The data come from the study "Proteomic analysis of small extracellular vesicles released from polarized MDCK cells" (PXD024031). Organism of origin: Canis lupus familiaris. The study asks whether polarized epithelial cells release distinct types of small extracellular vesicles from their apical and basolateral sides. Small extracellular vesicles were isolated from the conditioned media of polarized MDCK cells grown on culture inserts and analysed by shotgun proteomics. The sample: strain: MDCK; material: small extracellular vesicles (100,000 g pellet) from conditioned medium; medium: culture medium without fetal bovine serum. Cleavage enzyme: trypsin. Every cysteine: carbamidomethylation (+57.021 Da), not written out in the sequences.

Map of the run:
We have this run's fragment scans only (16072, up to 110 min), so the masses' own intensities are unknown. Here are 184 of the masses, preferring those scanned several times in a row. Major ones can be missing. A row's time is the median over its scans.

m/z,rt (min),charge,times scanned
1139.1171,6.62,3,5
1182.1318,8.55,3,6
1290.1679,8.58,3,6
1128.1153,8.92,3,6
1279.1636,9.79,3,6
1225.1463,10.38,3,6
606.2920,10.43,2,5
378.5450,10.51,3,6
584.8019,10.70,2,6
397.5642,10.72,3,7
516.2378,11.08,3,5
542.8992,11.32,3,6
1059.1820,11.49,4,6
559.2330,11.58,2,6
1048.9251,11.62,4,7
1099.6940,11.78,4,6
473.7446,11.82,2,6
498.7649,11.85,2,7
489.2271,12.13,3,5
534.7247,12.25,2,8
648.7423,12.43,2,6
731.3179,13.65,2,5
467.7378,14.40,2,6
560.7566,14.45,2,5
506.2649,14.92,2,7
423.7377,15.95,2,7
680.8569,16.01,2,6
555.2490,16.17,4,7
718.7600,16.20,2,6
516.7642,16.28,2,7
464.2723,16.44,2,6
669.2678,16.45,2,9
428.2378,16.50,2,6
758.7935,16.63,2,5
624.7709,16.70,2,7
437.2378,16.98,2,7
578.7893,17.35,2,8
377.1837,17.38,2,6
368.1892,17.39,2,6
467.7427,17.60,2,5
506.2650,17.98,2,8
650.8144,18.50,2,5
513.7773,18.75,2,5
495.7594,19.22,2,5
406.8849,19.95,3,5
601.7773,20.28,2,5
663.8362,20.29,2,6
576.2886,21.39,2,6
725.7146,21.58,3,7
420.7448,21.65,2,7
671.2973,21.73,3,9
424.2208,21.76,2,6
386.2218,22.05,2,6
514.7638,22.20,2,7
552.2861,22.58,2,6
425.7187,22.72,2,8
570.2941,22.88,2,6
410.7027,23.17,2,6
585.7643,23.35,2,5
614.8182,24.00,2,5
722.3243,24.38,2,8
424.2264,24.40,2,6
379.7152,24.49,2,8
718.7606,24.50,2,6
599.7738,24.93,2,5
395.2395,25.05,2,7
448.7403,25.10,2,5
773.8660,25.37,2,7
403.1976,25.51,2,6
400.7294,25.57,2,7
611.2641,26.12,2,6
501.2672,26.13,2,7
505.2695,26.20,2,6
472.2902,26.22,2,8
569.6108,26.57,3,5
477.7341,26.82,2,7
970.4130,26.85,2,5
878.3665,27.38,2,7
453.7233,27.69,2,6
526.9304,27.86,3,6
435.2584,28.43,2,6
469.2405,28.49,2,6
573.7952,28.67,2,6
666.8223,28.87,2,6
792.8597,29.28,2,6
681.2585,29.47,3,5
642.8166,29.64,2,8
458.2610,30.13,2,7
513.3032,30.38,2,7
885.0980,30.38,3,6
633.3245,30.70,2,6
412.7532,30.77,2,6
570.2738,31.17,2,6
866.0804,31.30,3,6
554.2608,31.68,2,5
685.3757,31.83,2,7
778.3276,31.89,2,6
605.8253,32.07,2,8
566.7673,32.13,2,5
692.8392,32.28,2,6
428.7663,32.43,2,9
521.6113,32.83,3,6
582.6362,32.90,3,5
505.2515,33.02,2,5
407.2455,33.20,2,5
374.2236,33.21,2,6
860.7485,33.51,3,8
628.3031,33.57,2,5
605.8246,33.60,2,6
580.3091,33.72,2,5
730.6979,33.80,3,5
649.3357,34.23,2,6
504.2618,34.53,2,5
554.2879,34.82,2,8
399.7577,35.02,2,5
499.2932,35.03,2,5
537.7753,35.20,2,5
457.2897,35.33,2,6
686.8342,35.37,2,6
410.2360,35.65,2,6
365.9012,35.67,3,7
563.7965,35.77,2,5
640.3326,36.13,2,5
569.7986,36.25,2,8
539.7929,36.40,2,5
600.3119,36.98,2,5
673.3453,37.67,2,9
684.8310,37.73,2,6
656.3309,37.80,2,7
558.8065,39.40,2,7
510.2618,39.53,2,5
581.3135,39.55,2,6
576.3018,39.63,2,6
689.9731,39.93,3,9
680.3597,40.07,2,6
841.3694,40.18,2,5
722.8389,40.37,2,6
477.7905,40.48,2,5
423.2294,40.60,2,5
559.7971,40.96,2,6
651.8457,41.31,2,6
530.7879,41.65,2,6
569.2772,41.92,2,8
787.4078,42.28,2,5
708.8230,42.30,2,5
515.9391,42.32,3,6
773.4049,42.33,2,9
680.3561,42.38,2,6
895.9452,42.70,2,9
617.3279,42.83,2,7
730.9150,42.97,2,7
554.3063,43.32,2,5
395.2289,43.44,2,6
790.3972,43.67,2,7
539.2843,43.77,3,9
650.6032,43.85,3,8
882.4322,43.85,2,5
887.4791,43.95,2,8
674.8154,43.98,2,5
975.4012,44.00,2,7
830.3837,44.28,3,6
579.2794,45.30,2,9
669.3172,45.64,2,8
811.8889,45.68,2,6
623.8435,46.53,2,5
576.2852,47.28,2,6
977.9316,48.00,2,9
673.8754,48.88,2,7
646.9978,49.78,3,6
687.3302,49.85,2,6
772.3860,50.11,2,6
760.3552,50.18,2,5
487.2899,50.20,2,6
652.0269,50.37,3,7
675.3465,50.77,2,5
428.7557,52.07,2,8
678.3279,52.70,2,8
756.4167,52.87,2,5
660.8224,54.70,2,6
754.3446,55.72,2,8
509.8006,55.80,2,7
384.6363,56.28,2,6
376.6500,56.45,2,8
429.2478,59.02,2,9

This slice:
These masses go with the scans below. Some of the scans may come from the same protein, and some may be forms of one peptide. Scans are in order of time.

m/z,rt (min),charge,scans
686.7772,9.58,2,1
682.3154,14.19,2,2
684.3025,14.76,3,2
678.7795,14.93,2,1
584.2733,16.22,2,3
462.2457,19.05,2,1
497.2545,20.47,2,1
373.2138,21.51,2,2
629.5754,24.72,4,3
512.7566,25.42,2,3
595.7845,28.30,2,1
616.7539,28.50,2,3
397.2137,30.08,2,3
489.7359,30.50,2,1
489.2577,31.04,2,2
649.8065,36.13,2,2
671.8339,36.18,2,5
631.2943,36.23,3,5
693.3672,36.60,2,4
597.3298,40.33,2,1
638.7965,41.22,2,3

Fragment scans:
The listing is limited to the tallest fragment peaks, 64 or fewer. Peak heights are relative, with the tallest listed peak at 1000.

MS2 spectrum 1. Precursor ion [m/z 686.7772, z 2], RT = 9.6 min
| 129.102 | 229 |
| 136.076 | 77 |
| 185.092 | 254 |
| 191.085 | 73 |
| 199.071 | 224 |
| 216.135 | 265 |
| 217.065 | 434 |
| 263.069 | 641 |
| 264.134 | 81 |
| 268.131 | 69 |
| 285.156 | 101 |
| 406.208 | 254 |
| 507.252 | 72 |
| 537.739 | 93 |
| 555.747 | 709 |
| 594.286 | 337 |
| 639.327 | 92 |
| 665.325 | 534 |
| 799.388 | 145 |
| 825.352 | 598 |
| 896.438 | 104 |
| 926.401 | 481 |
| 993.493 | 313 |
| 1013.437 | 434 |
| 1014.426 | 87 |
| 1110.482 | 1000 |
Labelled peaks:
| m/z | ion |
|---|---|
| 406.208 | y4 |
| 507.252 | y5 +T |
| 594.286 | y6 +S |
| 665.325 | y7 +A |
| 825.352 | y8 +C |
| 926.401 | y9 +T |
| 1013.437 | y10 +S |
| 1110.482 | y11 +P |
| 555.747 | y11^2+ |
| 263.069 | b2 +M(+15.99)D |
| 199.071 | b2-CH4SO |
| 185.092 | int PS |
Proposed peptide: M(+15.99)DPSTCASTGSSR
Posterior probability: 99%

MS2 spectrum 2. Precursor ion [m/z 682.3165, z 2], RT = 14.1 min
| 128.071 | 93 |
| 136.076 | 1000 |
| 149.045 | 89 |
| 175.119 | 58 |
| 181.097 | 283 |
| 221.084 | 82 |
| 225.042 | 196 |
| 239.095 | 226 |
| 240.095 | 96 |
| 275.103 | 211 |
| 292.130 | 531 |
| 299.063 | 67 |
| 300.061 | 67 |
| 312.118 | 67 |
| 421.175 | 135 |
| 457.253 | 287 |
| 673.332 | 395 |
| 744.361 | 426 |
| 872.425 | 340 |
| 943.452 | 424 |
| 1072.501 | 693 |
Labelled peaks:
| m/z | ion |
|---|---|
| 175.119 | y1 +R |
| 457.253 | y4 +GPQ |
| 673.332 | y6 +SE |
| 744.361 | y7 +A |
| 872.425 | y8 +Q |
| 943.452 | y9 +A |
| 1072.501 | y10 +E |
| 292.130 | b2 +YQ |
| 421.175 | b3 +E |
| 275.103 | b2-NH3 |
| 136.076 | Imm-Y |
Proposed peptide: YQEAQASEGPQR
Posterior probability: 99%

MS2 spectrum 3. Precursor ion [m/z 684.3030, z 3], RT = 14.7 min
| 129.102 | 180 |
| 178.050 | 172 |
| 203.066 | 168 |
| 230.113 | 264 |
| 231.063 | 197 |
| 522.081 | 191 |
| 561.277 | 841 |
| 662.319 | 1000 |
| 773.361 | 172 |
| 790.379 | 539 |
Labelled peaks:
| m/z | ion |
|---|---|
| 561.277 | y6 |
| 662.319 | y7 +T |
| 790.379 | y8 +Q |
| 231.063 | b2 +DD |
| 773.361 | y8-NH3 |
| 203.066 | a2 |
| 230.113 | int TQ |
Proposed peptide: DDLGKGDNEESTQTGNAGSR
Posterior probability: 60%

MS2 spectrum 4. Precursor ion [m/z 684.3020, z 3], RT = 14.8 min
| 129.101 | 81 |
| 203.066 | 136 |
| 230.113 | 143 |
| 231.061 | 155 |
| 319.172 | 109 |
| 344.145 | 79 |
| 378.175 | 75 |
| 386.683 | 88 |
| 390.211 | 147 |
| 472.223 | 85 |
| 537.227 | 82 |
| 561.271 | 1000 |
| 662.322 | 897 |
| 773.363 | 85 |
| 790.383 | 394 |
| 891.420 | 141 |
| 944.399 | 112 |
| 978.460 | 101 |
Labelled peaks:
| m/z | ion |
|---|---|
| 319.172 | y3 +GSR |
| 390.211 | y4 +A |
| 561.271 | y6 +GN |
| 662.322 | y7 +T |
| 790.383 | y8 +Q |
| 891.420 | y9 +T |
| 978.460 | y10 +S |
| 231.061 | b2 +DD |
| 344.145 | b3 +L |
| 944.399 | b9 |
| 537.227 | b10^2+ +E |
| 773.363 | y8-NH3 |
| 386.683 | y8-H2O^2+ |
| 203.066 | a2 |
| 230.113 | int TQ |
Proposed peptide: DDLGKGDNEESTQTGNAGSR
Posterior probability: 99%

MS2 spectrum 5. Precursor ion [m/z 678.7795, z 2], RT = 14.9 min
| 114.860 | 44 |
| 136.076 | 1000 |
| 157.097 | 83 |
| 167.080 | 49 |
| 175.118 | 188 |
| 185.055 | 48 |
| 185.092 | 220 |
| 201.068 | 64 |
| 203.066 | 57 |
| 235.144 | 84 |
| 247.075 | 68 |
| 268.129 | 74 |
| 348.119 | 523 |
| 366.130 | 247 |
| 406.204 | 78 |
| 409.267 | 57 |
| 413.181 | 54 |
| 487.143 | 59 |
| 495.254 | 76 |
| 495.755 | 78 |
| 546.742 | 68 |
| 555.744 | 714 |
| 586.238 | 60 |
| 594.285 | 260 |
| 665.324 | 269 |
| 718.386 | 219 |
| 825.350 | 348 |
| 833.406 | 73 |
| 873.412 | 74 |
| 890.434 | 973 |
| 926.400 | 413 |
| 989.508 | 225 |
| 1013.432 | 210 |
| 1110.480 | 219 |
Compared with scan 1, this peptide measures about 16.00 Da lighter. The peaks in common include scan 1's y4, y6, y7, y8, y9, y10, y11 and y11^2+. Shifted by that mass: that scan's b2 to 247.075.
Labelled peaks:
| m/z | ion |
|---|---|
| 175.118 | y1 +R |
| 406.204 | y4 +GSS |
| 594.285 | y6 +ST |
| 665.324 | y7 +A |
| 825.350 | y8 +C |
| 413.181 | y8^2+ |
| 926.400 | y9 +T |
| 1013.432 | y10 +S |
| 1110.480 | y11 +P |
| 555.744 | y11^2+ |
| 247.075 | b2 +MD |
| 546.742 | y11-H2O^2+ |
Proposed peptide: MDPSTCASTGSSR
Posterior probability: 99%

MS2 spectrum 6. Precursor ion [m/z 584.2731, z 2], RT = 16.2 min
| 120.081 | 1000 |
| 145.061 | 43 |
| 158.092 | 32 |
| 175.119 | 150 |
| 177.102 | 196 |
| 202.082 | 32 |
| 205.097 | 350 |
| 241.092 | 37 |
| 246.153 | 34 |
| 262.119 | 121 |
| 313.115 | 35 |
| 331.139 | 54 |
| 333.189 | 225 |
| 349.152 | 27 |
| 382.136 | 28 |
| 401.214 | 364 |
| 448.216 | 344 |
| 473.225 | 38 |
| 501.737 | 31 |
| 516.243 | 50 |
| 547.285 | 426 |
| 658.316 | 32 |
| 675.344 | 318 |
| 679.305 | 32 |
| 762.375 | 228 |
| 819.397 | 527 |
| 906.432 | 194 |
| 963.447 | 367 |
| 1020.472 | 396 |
Labelled peaks:
| m/z | ion |
|---|---|
| 175.119 | y1 +R |
| 246.153 | y2 +A |
| 333.189 | y3 +S |
| 448.216 | y4 +D |
| 547.285 | y5 +V |
| 675.344 | y6 +Q |
| 762.375 | y7 +S |
| 819.397 | y8 +G |
| 906.432 | y9 +S |
| 963.447 | y10 +G |
| 1020.472 | y11 +G |
| 205.097 | b2 +FG |
| 262.119 | b3 +G |
| 349.152 | b4 +S |
| 158.092 | y1-NH3 |
| 658.316 | y6-NH3 |
| 473.225 | y10-H2O^2+ |
| 501.737 | y11-H2O^2+ |
| 331.139 | b4-H2O |
| 177.102 | a2 |
| 145.061 | int GS |
| 202.082 | int GGS |
| 120.081 | Imm-F |
Proposed peptide: FGGSGSQVDSAR
Posterior probability: 99%

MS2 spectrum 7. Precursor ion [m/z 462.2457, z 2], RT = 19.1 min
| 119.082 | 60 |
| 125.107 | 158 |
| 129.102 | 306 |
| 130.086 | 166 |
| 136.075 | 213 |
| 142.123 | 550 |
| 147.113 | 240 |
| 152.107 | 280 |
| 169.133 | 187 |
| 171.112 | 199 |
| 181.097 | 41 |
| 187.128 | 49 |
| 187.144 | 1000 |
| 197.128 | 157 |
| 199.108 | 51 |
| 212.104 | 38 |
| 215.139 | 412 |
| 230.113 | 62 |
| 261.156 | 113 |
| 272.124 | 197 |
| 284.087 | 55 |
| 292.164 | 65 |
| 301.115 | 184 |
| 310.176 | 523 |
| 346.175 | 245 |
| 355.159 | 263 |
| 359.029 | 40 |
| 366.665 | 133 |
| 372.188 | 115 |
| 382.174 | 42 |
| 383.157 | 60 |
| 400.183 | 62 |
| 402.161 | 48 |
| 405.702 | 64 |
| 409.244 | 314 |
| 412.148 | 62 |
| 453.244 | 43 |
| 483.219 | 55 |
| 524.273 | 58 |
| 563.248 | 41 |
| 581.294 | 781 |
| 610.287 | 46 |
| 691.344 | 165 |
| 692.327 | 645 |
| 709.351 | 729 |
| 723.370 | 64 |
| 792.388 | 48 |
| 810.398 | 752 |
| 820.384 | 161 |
Labelled peaks:
| m/z | ion |
|---|---|
| 147.113 | y1 +K |
| 310.176 | y2 +Y |
| 409.244 | y3 +V |
| 524.273 | y4 +D |
| 581.294 | y5 +G |
| 709.351 | y6 +Q |
| 810.398 | y7 +T |
| 405.702 | y7^2+ |
| 215.139 | b2 +LT |
| 129.102 | y1-H2O |
| 130.086 | y1-NH3 |
| 292.164 | y2-H2O |
| 691.344 | y6-H2O |
| 692.327 | y6-NH3 |
| 346.175 | y6-H2O^2+ |
| 792.388 | y7-H2O |
| 197.128 | b2-H2O |
| 187.144 | a2 |
| 453.244 | precursor-H2O^2+ |
| 212.104 | int TQ-H2O |
| 230.113 | int TQ |
| 272.124 | int GDV |
| 301.115 | int QGD |
| 400.183 | int QGDV |
| 402.161 | int TQGD |
| 136.075 | Imm-Y |
Proposed peptide: LTQGDVYK
Posterior probability: 99%

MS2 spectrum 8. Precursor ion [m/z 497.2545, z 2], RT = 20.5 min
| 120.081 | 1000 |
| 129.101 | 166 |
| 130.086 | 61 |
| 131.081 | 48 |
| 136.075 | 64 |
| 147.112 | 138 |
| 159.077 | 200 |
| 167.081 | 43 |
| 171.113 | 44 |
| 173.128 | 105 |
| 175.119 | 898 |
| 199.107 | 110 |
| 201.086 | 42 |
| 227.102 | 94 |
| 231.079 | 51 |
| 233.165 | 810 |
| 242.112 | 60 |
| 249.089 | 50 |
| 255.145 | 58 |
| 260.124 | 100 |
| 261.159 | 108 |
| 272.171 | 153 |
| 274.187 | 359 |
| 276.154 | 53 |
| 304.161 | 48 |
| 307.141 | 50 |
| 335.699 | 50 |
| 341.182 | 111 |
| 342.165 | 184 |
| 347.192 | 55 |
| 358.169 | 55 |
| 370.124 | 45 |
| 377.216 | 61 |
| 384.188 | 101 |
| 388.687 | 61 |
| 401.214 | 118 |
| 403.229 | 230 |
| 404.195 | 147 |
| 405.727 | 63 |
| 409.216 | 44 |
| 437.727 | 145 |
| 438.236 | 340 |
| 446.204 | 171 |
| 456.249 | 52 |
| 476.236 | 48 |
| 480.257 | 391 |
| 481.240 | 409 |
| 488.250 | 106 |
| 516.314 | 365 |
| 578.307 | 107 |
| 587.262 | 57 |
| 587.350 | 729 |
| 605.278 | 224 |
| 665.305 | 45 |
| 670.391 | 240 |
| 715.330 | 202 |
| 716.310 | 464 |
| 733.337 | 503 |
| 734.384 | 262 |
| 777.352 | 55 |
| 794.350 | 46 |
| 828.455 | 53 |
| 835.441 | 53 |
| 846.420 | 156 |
Labelled peaks:
| m/z | ion |
|---|---|
| 175.119 | y1 +R |
| 274.187 | y2 +V |
| 403.229 | y3 +E |
| 516.314 | y4 +L |
| 587.350 | y5 +A |
| 734.384 | y6 +M(+15.99) |
| 835.441 | y7 +T |
| 159.077 | b2 +TG |
| 260.124 | b3 +T |
| 670.391 | y6-CH4SO |
| 409.216 | y7-H2O^2+ |
| 828.455 | y8-CH4SO |
| 437.727 | y8-H2O^2+ |
| 242.112 | b3-H2O |
| 131.081 | a2 |
| 488.250 | precursor-H2O^2+ |
Proposed peptide: TGTM(+15.99)ALEVR
Posterior probability: 99%
Likely co-fragmented peptide: FLQEEAEK [z=2] - y1 147.112, b2 261.159, y2 276.154, y3 347.192, y4 476.236, y5 605.278, y6 733.337, y7 846.420

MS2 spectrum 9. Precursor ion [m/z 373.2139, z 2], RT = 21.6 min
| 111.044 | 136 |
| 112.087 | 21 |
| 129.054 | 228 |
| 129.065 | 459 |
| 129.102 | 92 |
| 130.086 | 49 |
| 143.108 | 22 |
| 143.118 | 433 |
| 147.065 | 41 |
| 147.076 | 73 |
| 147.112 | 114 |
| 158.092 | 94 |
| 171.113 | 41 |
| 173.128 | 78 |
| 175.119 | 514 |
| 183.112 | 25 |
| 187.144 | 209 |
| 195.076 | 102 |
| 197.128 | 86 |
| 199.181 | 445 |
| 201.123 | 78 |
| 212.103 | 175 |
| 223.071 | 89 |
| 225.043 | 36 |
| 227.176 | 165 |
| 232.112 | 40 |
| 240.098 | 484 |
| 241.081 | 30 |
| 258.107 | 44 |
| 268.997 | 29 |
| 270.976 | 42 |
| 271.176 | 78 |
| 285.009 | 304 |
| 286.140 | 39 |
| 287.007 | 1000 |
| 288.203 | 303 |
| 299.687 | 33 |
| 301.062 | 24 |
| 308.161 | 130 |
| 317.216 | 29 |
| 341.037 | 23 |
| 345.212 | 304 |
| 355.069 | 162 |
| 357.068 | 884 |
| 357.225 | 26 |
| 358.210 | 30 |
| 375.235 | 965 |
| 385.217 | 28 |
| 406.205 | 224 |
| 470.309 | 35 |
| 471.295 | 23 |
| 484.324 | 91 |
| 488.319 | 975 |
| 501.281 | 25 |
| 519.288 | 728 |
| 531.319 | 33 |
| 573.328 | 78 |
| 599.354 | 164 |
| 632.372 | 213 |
Labelled peaks:
| m/z | ion |
|---|---|
| 175.119 | y1 +R |
| 288.203 | y2 +L |
| 375.235 | y3 +S |
| 488.319 | y4 +L |
| 129.065 | b2 +AG |
| 258.107 | b3 +E |
| 158.092 | y1-NH3 |
| 271.176 | y2-NH3 |
| 357.225 | y3-H2O |
| 358.210 | y3-NH3 |
| 470.309 | y4-H2O |
| 471.295 | y4-NH3 |
| 599.354 | y5-H2O |
| 240.098 | b3-H2O |
| 112.087 | Imm-R-NH3 |
Proposed peptide: AGELSLR
Posterior probability: 95%

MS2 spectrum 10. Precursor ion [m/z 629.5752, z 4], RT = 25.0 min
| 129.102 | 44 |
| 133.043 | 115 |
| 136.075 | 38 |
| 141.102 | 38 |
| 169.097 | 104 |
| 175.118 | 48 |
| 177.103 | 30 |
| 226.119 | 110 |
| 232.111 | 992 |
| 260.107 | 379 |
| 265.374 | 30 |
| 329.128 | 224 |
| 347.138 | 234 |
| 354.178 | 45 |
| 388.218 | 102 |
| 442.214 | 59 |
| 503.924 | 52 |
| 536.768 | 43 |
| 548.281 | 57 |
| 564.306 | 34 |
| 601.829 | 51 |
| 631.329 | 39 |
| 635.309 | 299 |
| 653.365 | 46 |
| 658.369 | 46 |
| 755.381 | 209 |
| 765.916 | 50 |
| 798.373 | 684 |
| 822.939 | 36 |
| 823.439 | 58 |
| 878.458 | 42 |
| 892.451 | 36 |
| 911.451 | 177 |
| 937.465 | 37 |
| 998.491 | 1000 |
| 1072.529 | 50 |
Labelled peaks:
| m/z | ion |
|---|---|
| 388.218 | y4 |
| 1072.529 | y11 |
| 536.768 | y11^2+ |
| 755.381 | y16^2+ |
| 503.924 | y16^3+ |
| 653.365 | b6 |
| 129.102 | y1-H2O |
| 226.119 | b2-H2O |
Proposed peptide: DKAPLQPQQPPATAPGSADEKPSGK
Posterior probability: 60%

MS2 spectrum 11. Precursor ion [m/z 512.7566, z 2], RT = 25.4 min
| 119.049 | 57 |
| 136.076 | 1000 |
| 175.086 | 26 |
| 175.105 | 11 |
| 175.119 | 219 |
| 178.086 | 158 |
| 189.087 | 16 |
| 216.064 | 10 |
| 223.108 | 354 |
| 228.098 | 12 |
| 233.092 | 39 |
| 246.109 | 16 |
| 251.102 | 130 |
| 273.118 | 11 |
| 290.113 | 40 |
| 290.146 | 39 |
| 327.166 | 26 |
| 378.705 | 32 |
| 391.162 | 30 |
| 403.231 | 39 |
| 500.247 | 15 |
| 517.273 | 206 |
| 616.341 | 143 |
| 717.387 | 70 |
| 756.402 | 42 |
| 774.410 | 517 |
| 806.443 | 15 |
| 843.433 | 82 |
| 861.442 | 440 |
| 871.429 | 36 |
Labelled peaks:
| m/z | ion |
|---|---|
| 175.119 | y1 +R |
| 290.146 | y2 +D |
| 403.231 | y3 +L |
| 517.273 | y4 +N |
| 616.341 | y5 +V |
| 717.387 | y6 +T |
| 774.410 | y7 +G |
| 861.442 | y8 +S |
| 251.102 | b2 +YS |
| 273.118 | y2-NH3 |
| 500.247 | y4-NH3 |
| 756.402 | y7-H2O |
| 378.705 | y7-H2O^2+ |
| 843.433 | y8-H2O |
| 233.092 | b2-H2O |
| 290.113 | b3-H2O |
| 391.162 | b4-H2O |
| 223.108 | a2 |
| 228.098 | int SGT-H2O |
| 246.109 | int SGT |
| 136.076 | Imm-Y |
Proposed peptide: YSGTVNLDR
Posterior probability: 99%

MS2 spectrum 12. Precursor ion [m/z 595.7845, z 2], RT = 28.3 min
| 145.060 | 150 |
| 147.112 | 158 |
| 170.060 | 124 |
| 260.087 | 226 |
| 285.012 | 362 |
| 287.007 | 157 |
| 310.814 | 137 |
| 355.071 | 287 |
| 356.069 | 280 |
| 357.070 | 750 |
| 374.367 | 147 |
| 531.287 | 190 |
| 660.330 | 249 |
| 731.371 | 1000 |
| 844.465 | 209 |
Labelled peaks:
| m/z | ion |
|---|---|
| 531.287 | y4 |
| 660.330 | y5 +E |
| 731.371 | y6 +A |
| 844.465 | y7 +L |
| 145.060 | b2 +SG |
| 260.087 | b3 +D |
Proposed peptide: SGDSLAEENLR
Posterior probability: 99%

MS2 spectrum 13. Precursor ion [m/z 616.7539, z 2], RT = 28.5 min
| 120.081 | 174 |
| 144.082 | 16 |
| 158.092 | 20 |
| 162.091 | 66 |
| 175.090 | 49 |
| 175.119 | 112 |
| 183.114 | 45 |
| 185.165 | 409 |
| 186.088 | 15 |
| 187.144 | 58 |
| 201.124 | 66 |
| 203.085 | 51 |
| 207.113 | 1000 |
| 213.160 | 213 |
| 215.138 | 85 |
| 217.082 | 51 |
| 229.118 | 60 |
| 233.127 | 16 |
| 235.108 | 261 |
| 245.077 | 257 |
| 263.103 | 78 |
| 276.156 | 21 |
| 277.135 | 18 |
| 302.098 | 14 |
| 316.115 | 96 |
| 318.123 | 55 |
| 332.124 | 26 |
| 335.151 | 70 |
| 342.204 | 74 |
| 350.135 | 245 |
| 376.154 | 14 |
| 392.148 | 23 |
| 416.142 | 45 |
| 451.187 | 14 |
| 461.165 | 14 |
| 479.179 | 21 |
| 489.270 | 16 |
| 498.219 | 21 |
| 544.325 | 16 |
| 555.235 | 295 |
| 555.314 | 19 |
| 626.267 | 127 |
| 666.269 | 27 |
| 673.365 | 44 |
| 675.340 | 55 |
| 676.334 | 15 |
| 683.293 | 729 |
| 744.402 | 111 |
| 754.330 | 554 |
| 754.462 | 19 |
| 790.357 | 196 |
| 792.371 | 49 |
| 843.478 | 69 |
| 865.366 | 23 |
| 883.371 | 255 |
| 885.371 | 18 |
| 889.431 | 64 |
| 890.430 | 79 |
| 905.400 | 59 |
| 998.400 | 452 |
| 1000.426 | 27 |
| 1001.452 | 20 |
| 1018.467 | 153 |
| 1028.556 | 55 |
Labelled peaks:
| m/z | ion |
|---|---|
| 175.119 | y1 +R |
| 335.151 | y2 +C |
| 498.219 | y3 +Y |
| 555.235 | y4 +G |
| 626.267 | y5 +A |
| 683.293 | y6 +G |
| 754.330 | y7 +A |
| 883.371 | y8 +E |
| 998.400 | y9 +D |
| 235.108 | b2 +SF |
| 350.135 | b3 +D |
| 479.179 | b4 +E |
| 158.092 | y1-NH3 |
| 318.123 | y2-NH3 |
| 666.269 | y6-NH3 |
| 865.366 | y8-H2O |
| 332.124 | b3-H2O |
| 461.165 | b4-H2O |
| 207.113 | a2 |
| 186.088 | int GAG |
| 217.082 | int DE-CO |
| 245.077 | int DE |
| 263.103 | int FD |
| 316.115 | int DEA |
| 392.148 | int FDE |
| 120.081 | Imm-F |
Proposed peptide: SFDEAGAGYCR
Posterior probability: 99%

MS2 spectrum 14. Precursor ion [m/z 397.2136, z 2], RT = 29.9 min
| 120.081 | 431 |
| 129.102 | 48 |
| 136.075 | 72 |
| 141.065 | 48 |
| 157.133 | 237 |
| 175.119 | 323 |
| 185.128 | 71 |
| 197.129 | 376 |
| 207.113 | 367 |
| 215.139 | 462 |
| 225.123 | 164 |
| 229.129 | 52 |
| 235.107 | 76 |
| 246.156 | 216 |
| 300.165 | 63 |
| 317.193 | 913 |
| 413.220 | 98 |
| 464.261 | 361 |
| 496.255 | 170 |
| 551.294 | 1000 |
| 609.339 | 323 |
Labelled peaks:
| m/z | ion |
|---|---|
| 175.119 | y1 +R |
| 246.156 | y2 +A |
| 317.193 | y3 +A |
| 464.261 | y4 +F |
| 551.294 | y5 +S |
| 229.129 | y2-NH3 |
| 300.165 | y3-NH3 |
| 225.123 | b2-H2O |
| 215.139 | a2 |
| 207.113 | int SF-CO |
| 235.107 | int SF |
| 120.081 | Imm-F |
Proposed peptide: ELSFAAR
Posterior probability: 99%

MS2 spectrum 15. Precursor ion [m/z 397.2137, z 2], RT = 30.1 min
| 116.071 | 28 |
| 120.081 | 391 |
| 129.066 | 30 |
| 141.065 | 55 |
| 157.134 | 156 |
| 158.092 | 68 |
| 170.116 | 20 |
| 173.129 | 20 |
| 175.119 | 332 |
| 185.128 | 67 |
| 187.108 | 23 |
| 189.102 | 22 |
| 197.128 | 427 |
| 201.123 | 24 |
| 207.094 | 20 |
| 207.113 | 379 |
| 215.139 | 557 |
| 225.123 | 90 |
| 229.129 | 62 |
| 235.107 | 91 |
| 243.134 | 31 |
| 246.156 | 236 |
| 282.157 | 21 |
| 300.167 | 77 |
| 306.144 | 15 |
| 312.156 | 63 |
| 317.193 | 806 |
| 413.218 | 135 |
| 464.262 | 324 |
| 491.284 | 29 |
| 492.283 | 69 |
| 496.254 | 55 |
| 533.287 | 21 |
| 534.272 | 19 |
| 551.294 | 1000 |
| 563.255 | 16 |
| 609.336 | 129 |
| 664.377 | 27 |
The same precursor as scan 14 and at about the same time. The peaks in common include scan 14's y1, y2, y3, y4 and y5.
Labelled peaks:
| m/z | ion |
|---|---|
| 175.119 | y1 +R |
| 246.156 | y2 +A |
| 317.193 | y3 +A |
| 464.262 | y4 +F |
| 551.294 | y5 +S |
| 664.377 | y6 +L |
| 243.134 | b2 +EL |
| 158.092 | y1-NH3 |
| 229.129 | y2-NH3 |
| 300.167 | y3-NH3 |
| 533.287 | y5-H2O |
| 534.272 | y5-NH3 |
| 225.123 | b2-H2O |
| 312.156 | b3-H2O |
| 215.139 | a2 |
| 173.129 | int LS-CO |
| 201.123 | int LS |
| 207.113 | int SF-CO |
| 235.107 | int SF |
| 306.144 | int SFA |
| 120.081 | Imm-F |
Proposed peptide: ELSFAAR
Posterior probability: 99%

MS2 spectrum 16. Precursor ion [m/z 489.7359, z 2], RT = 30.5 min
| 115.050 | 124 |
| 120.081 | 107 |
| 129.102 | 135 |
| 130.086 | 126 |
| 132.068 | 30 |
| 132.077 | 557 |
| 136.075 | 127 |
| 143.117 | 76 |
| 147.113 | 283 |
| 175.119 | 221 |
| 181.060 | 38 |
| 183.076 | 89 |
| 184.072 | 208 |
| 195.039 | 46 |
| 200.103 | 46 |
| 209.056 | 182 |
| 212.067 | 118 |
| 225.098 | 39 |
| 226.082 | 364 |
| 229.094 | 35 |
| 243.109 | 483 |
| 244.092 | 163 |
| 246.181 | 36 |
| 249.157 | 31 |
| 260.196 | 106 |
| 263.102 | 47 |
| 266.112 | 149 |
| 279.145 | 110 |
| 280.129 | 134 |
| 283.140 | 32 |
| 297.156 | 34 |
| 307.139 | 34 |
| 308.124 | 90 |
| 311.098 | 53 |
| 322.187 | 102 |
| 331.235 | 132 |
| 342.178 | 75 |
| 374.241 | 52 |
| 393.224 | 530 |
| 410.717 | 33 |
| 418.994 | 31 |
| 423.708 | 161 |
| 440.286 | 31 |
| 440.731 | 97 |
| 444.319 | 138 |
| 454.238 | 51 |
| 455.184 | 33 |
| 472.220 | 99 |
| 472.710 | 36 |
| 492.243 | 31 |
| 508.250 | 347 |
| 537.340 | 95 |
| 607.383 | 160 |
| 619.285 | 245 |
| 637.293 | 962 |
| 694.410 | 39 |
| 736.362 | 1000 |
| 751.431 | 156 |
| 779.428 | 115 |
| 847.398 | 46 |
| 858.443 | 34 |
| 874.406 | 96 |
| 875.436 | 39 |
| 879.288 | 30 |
Labelled peaks:
| m/z | ion |
|---|---|
| 175.119 | y1 +R |
| 322.187 | y2 +F |
| 393.224 | y3 +A |
| 508.250 | y4 +D |
| 637.293 | y5 +E |
| 736.362 | y6 +V |
| 243.109 | b2 +NQ |
| 342.178 | b3 +V |
| 619.285 | y5-H2O |
| 847.398 | y7-NH3 |
| 423.708 | y7-H2O^2+ |
| 225.098 | b2-H2O |
| 226.082 | b2-NH3 |
| 120.081 | Imm-F |
Proposed peptide: NQVEDAFR
Posterior probability: 99%
Likely co-fragmented peptide: NNGSYLAIK [z=2] - y1 147.113, b2 229.094, y2 260.196, y3 331.235, y4 444.319, y5 607.383, y6 694.410, y7 751.431

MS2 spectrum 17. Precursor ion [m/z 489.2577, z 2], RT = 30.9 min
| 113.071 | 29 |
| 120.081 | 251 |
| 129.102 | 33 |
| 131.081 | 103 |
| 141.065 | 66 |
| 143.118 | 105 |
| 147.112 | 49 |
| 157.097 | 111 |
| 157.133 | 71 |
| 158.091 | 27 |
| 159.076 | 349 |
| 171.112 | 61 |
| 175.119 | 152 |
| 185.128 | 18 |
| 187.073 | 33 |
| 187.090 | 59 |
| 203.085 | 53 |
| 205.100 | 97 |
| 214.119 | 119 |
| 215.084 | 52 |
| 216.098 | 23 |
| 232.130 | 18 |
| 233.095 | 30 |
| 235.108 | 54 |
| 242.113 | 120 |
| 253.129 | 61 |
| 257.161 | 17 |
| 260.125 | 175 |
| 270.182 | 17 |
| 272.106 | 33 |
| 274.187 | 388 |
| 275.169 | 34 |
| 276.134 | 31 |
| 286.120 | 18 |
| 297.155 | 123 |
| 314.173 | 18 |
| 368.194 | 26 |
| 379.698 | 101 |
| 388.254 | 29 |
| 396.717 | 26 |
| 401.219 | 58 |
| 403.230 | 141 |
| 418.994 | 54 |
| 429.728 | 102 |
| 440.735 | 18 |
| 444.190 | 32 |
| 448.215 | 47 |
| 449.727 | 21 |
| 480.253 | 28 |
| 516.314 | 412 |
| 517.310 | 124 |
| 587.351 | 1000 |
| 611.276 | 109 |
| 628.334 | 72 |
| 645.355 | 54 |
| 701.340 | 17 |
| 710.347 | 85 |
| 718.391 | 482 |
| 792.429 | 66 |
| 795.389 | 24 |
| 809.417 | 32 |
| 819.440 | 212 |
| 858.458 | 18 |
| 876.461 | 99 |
Compared with scan 8, the neutral mass is about 15.99 Da lighter. Recurring here: that scan's b2, b3, y1, y2, y3, y4 and y5. Shifted by that mass: that scan's y6 to 718.391, y7 to 819.440.
Labelled peaks:
| m/z | ion |
|---|---|
| 175.119 | y1 +R |
| 274.187 | y2 +V |
| 403.230 | y3 +E |
| 516.314 | y4 +L |
| 587.351 | y5 +A |
| 718.391 | y6 +M |
| 819.440 | y7 +T |
| 876.461 | y8 +G |
| 159.076 | b2 +TG |
| 260.125 | b3 +T |
| 158.091 | y1-NH3 |
| 257.161 | y2-NH3 |
| 401.219 | y7-H2O^2+ |
| 429.728 | y8-H2O^2+ |
| 141.065 | b2-H2O |
| 242.113 | b3-H2O |
| 444.190 | b5-H2O |
| 131.081 | a2 |
| 232.130 | a3 |
| 480.253 | precursor-H2O^2+ |
| 157.133 | int AL-CO |
| 185.128 | int AL |
| 203.085 | int MA |
| 205.100 | int TM-CO |
| 215.084 | int TM-H2O |
| 233.095 | int TM |
| 314.173 | int ALE |
Proposed peptide: TGTMALEVR
Posterior probability: 99%

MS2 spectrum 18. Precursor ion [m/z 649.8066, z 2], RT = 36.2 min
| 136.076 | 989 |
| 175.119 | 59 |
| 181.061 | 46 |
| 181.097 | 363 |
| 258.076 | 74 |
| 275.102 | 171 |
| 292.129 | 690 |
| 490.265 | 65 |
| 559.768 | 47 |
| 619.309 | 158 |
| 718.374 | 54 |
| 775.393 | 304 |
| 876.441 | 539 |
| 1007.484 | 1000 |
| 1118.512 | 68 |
Labelled peaks:
| m/z | ion |
|---|---|
| 175.119 | y1 +R |
| 490.265 | y4 +EVS |
| 619.309 | y5 +E |
| 718.374 | y6 +V |
| 775.393 | y7 +G |
| 876.441 | y8 +T |
| 1007.484 | y9 +M |
| 292.129 | b2 +YQ |
| 1118.512 | y10-NH3 |
| 275.102 | b2-NH3 |
| 136.076 | Imm-Y |
Proposed peptide: YQMTGVEEVSR
Posterior probability: 99%

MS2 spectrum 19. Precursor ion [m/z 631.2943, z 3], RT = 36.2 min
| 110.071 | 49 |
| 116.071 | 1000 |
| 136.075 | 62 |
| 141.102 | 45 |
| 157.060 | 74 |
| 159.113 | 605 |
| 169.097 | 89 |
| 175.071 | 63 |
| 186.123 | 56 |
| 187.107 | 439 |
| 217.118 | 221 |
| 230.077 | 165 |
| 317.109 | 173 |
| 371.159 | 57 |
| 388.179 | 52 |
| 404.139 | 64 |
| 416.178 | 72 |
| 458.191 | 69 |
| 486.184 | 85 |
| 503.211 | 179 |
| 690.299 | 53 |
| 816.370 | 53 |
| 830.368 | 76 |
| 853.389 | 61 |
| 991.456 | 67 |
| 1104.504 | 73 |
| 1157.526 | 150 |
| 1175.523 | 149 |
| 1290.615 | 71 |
Labelled peaks:
| m/z | ion |
|---|---|
| 116.071 | y1 +P |
| 217.118 | y2 +T |
| 991.456 | y9 |
| 1290.615 | y12 +ADL |
| 853.389 | y16^2+ |
| 187.107 | b2 +VS |
| 503.211 | b5 +SDN |
| 169.097 | b2-H2O |
| 371.159 | b4-H2O |
| 486.184 | b5-NH3 |
| 159.113 | a2 |
| 157.060 | int SS-H2O |
| 175.071 | int SS |
| 230.077 | int DN |
| 317.109 | int SDN |
| 404.139 | int SSDN |
| 416.178 | int SDNV |
| 110.071 | Imm-H |
| 136.075 | Imm-Y |
Proposed peptide: VSSDNVADLHDKYSGSTP
Posterior probability: 90%

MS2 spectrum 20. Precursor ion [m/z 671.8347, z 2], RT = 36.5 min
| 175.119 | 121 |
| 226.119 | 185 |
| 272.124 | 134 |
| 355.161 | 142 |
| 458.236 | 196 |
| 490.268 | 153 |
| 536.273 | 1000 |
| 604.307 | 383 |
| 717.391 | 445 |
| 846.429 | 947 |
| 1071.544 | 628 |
Labelled peaks:
| m/z | ion |
|---|---|
| 175.119 | y1 +R |
| 490.268 | y4 +SID |
| 604.307 | y5 +N |
| 717.391 | y6 +L |
| 846.429 | y7 +E |
| 1071.544 | y9 +PQ |
| 536.273 | y9^2+ |
| 272.124 | b3 +VGD |
| 226.119 | int PQ |
| 355.161 | int PQE |
Proposed peptide: VGDPQELNSIDR
Posterior probability: 99%

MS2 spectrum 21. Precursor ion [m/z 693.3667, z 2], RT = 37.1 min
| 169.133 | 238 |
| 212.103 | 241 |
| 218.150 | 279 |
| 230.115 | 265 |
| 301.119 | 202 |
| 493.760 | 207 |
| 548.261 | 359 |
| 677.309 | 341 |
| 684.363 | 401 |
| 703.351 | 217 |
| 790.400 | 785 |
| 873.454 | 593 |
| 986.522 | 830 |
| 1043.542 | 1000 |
Labelled peaks:
| m/z | ion |
|---|---|
| 218.150 | y2 +AK |
| 548.261 | y6 |
| 677.309 | y7 +E |
| 790.400 | y8 +L |
| 986.522 | y10 +PV |
| 493.760 | y10^2+ |
| 1043.542 | y11 +G |
| 230.115 | b2 +QT |
| 212.103 | b2-H2O |
| 684.363 | precursor-H2O^2+ |
Proposed peptide: QTLGPVLESGGEAK
Posterior probability: 99%

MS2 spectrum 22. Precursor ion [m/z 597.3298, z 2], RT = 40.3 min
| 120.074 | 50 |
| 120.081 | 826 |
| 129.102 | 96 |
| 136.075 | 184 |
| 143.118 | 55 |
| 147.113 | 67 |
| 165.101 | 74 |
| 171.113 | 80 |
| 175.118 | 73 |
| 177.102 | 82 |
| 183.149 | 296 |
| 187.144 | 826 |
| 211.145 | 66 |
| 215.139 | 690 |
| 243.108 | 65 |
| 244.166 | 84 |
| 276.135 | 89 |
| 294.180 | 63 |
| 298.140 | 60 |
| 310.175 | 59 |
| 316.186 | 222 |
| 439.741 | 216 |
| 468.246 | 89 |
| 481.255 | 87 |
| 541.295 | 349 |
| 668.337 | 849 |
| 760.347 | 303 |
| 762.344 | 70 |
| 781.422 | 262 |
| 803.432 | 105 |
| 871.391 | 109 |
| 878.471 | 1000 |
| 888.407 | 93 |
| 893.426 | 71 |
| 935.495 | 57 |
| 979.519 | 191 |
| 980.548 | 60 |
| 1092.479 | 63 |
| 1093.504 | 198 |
Labelled peaks:
| m/z | ion |
|---|---|
| 175.118 | y1 +R |
| 668.337 | y6 |
| 781.422 | y7 +I |
| 878.471 | y8 +P |
| 439.741 | y8^2+ |
| 979.519 | y9 +T |
| 215.139 | b2 +TL |
| 316.186 | b3 +T |
| 481.255 | y9-H2O^2+ |
| 187.144 | a2 |
| 183.149 | int PI-CO |
| 211.145 | int PI |
| 136.075 | Imm-Y |
Proposed peptide: TLTPISTAYAR
Posterior probability: 99%

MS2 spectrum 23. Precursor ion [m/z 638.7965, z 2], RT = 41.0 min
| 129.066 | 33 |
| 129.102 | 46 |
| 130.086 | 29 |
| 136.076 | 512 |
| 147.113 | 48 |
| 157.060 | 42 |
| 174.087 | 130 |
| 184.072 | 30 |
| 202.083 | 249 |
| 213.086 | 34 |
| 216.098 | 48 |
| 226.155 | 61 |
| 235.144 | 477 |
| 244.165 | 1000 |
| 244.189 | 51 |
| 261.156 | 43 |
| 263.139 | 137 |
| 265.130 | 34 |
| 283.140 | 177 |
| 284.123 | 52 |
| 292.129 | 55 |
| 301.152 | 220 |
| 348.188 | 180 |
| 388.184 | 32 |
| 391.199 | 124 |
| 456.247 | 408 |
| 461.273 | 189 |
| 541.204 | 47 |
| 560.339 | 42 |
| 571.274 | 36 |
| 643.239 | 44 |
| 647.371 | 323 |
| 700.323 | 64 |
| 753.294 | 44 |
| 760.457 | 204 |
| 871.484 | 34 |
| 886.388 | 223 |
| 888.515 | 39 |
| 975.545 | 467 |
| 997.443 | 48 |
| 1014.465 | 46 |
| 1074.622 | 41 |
Labelled peaks:
| m/z | ion |
|---|---|
| 147.113 | y1 +K |
| 244.165 | y2 +P |
| 456.247 | y4 +PD |
| 571.274 | y5 +D |
| 700.323 | y6 +E |
| 886.388 | y7 +W |
| 1014.465 | y8 +Q |
| 263.139 | b2 +VY |
| 391.199 | b3 +Q |
| 129.102 | y1-H2O |
| 130.086 | y1-NH3 |
| 226.155 | y2-H2O |
| 997.443 | y8-NH3 |
| 235.144 | a2 |
| 213.086 | int DP |
| 292.129 | int YQ |
| 136.076 | Imm-Y |
Proposed peptide: VYQWEDPDPK
Posterior probability: 99%
Likely co-fragmented peptide: NSVSQISVLSGGK [z=2] - b2 202.083, y3 261.156, b3 301.152, y4 348.188, b4 388.184, y5 461.273, y6 560.339, y7 647.371, y8 760.457, y9 888.515, y10 975.545, y11 1074.622

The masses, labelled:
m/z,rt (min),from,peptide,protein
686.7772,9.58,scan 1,M(+15.99)DPSTCASTGSSR,ADAM10
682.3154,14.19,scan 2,YQEAQASEGPQR,Drebrin-like protein (A0A8C0TPY9)
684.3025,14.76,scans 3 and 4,DDLGKGDNEESTQTGNAGSR,Superoxide dismutase [Cu-Zn] (A0A8C0Z6C8)
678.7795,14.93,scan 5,MDPSTCASTGSSR,ADAM10
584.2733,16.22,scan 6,FGGSGSQVDSAR,PSMD2
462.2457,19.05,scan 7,LTQGDVYK,Fatty acid synthase (A0A8C0RN63)
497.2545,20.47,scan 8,TGTM(+15.99)ALEVR,Fatty acid synthase (A0A8C0RN63)
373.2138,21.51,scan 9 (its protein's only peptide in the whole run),AGELSLR,STIL (rests on one peptide)
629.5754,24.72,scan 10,DKAPLQPQQPPATAPGSADEKPSGK (uncertain),"PSMD2, if the peptide is right"
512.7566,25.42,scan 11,YSGTVNLDR,Fatty acid synthase (A0A8C0RN63)
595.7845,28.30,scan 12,SGDSLAEENLR,OSBPL3
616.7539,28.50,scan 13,SFDEAGAGYCR,Fatty acid synthase (A0A8C0RN63)
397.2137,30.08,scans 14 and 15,ELSFAAR,Fatty acid synthase (A0A8C0RN63)
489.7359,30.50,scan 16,NQVEDAFR,Fatty acid synthase (A0A8C0RN63)
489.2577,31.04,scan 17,TGTMALEVR,Fatty acid synthase (A0A8C0RN63)
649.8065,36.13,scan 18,YQMTGVEEVSR,ADAM10
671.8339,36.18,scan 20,VGDPQELNSIDR,Fatty acid synthase (A0A8C0RN63)
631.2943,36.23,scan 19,VSSDNVADLHDKYSGSTP,PSMB5
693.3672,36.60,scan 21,QTLGPVLESGGEAK,OSBPL3
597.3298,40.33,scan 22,TLTPISTAYAR,ATIC
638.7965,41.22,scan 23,VYQWEDPDPK,Fatty acid synthase (A0A8C0RN63)

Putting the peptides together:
- Scans 1, 5 and 18: 2 peptides of Disintegrin and metalloproteinase domain-containing protein 10 (ADAM10, A0A8C0TYF2). These scans cover residues 185-195 and 601-613 of its 747 residues.
- Scans 7, 8, 11, 13, 14, 15, 16, 17, 20 and 23: 8 peptides of Fatty acid synthase (A0A8C0RN63). These scans cover residues 409-419, 494-505, 1127-1135, 1157-1166, 1191-1198, 2046-2053, 2208-2216 and 2629-2635 of its 2725 residues.
- Scans 12 and 21: 2 peptides of Oxysterol-binding protein (OSBPL3, A0A8C0QM67). These scans cover residues 416-426 and 496-509 of its 887 residues.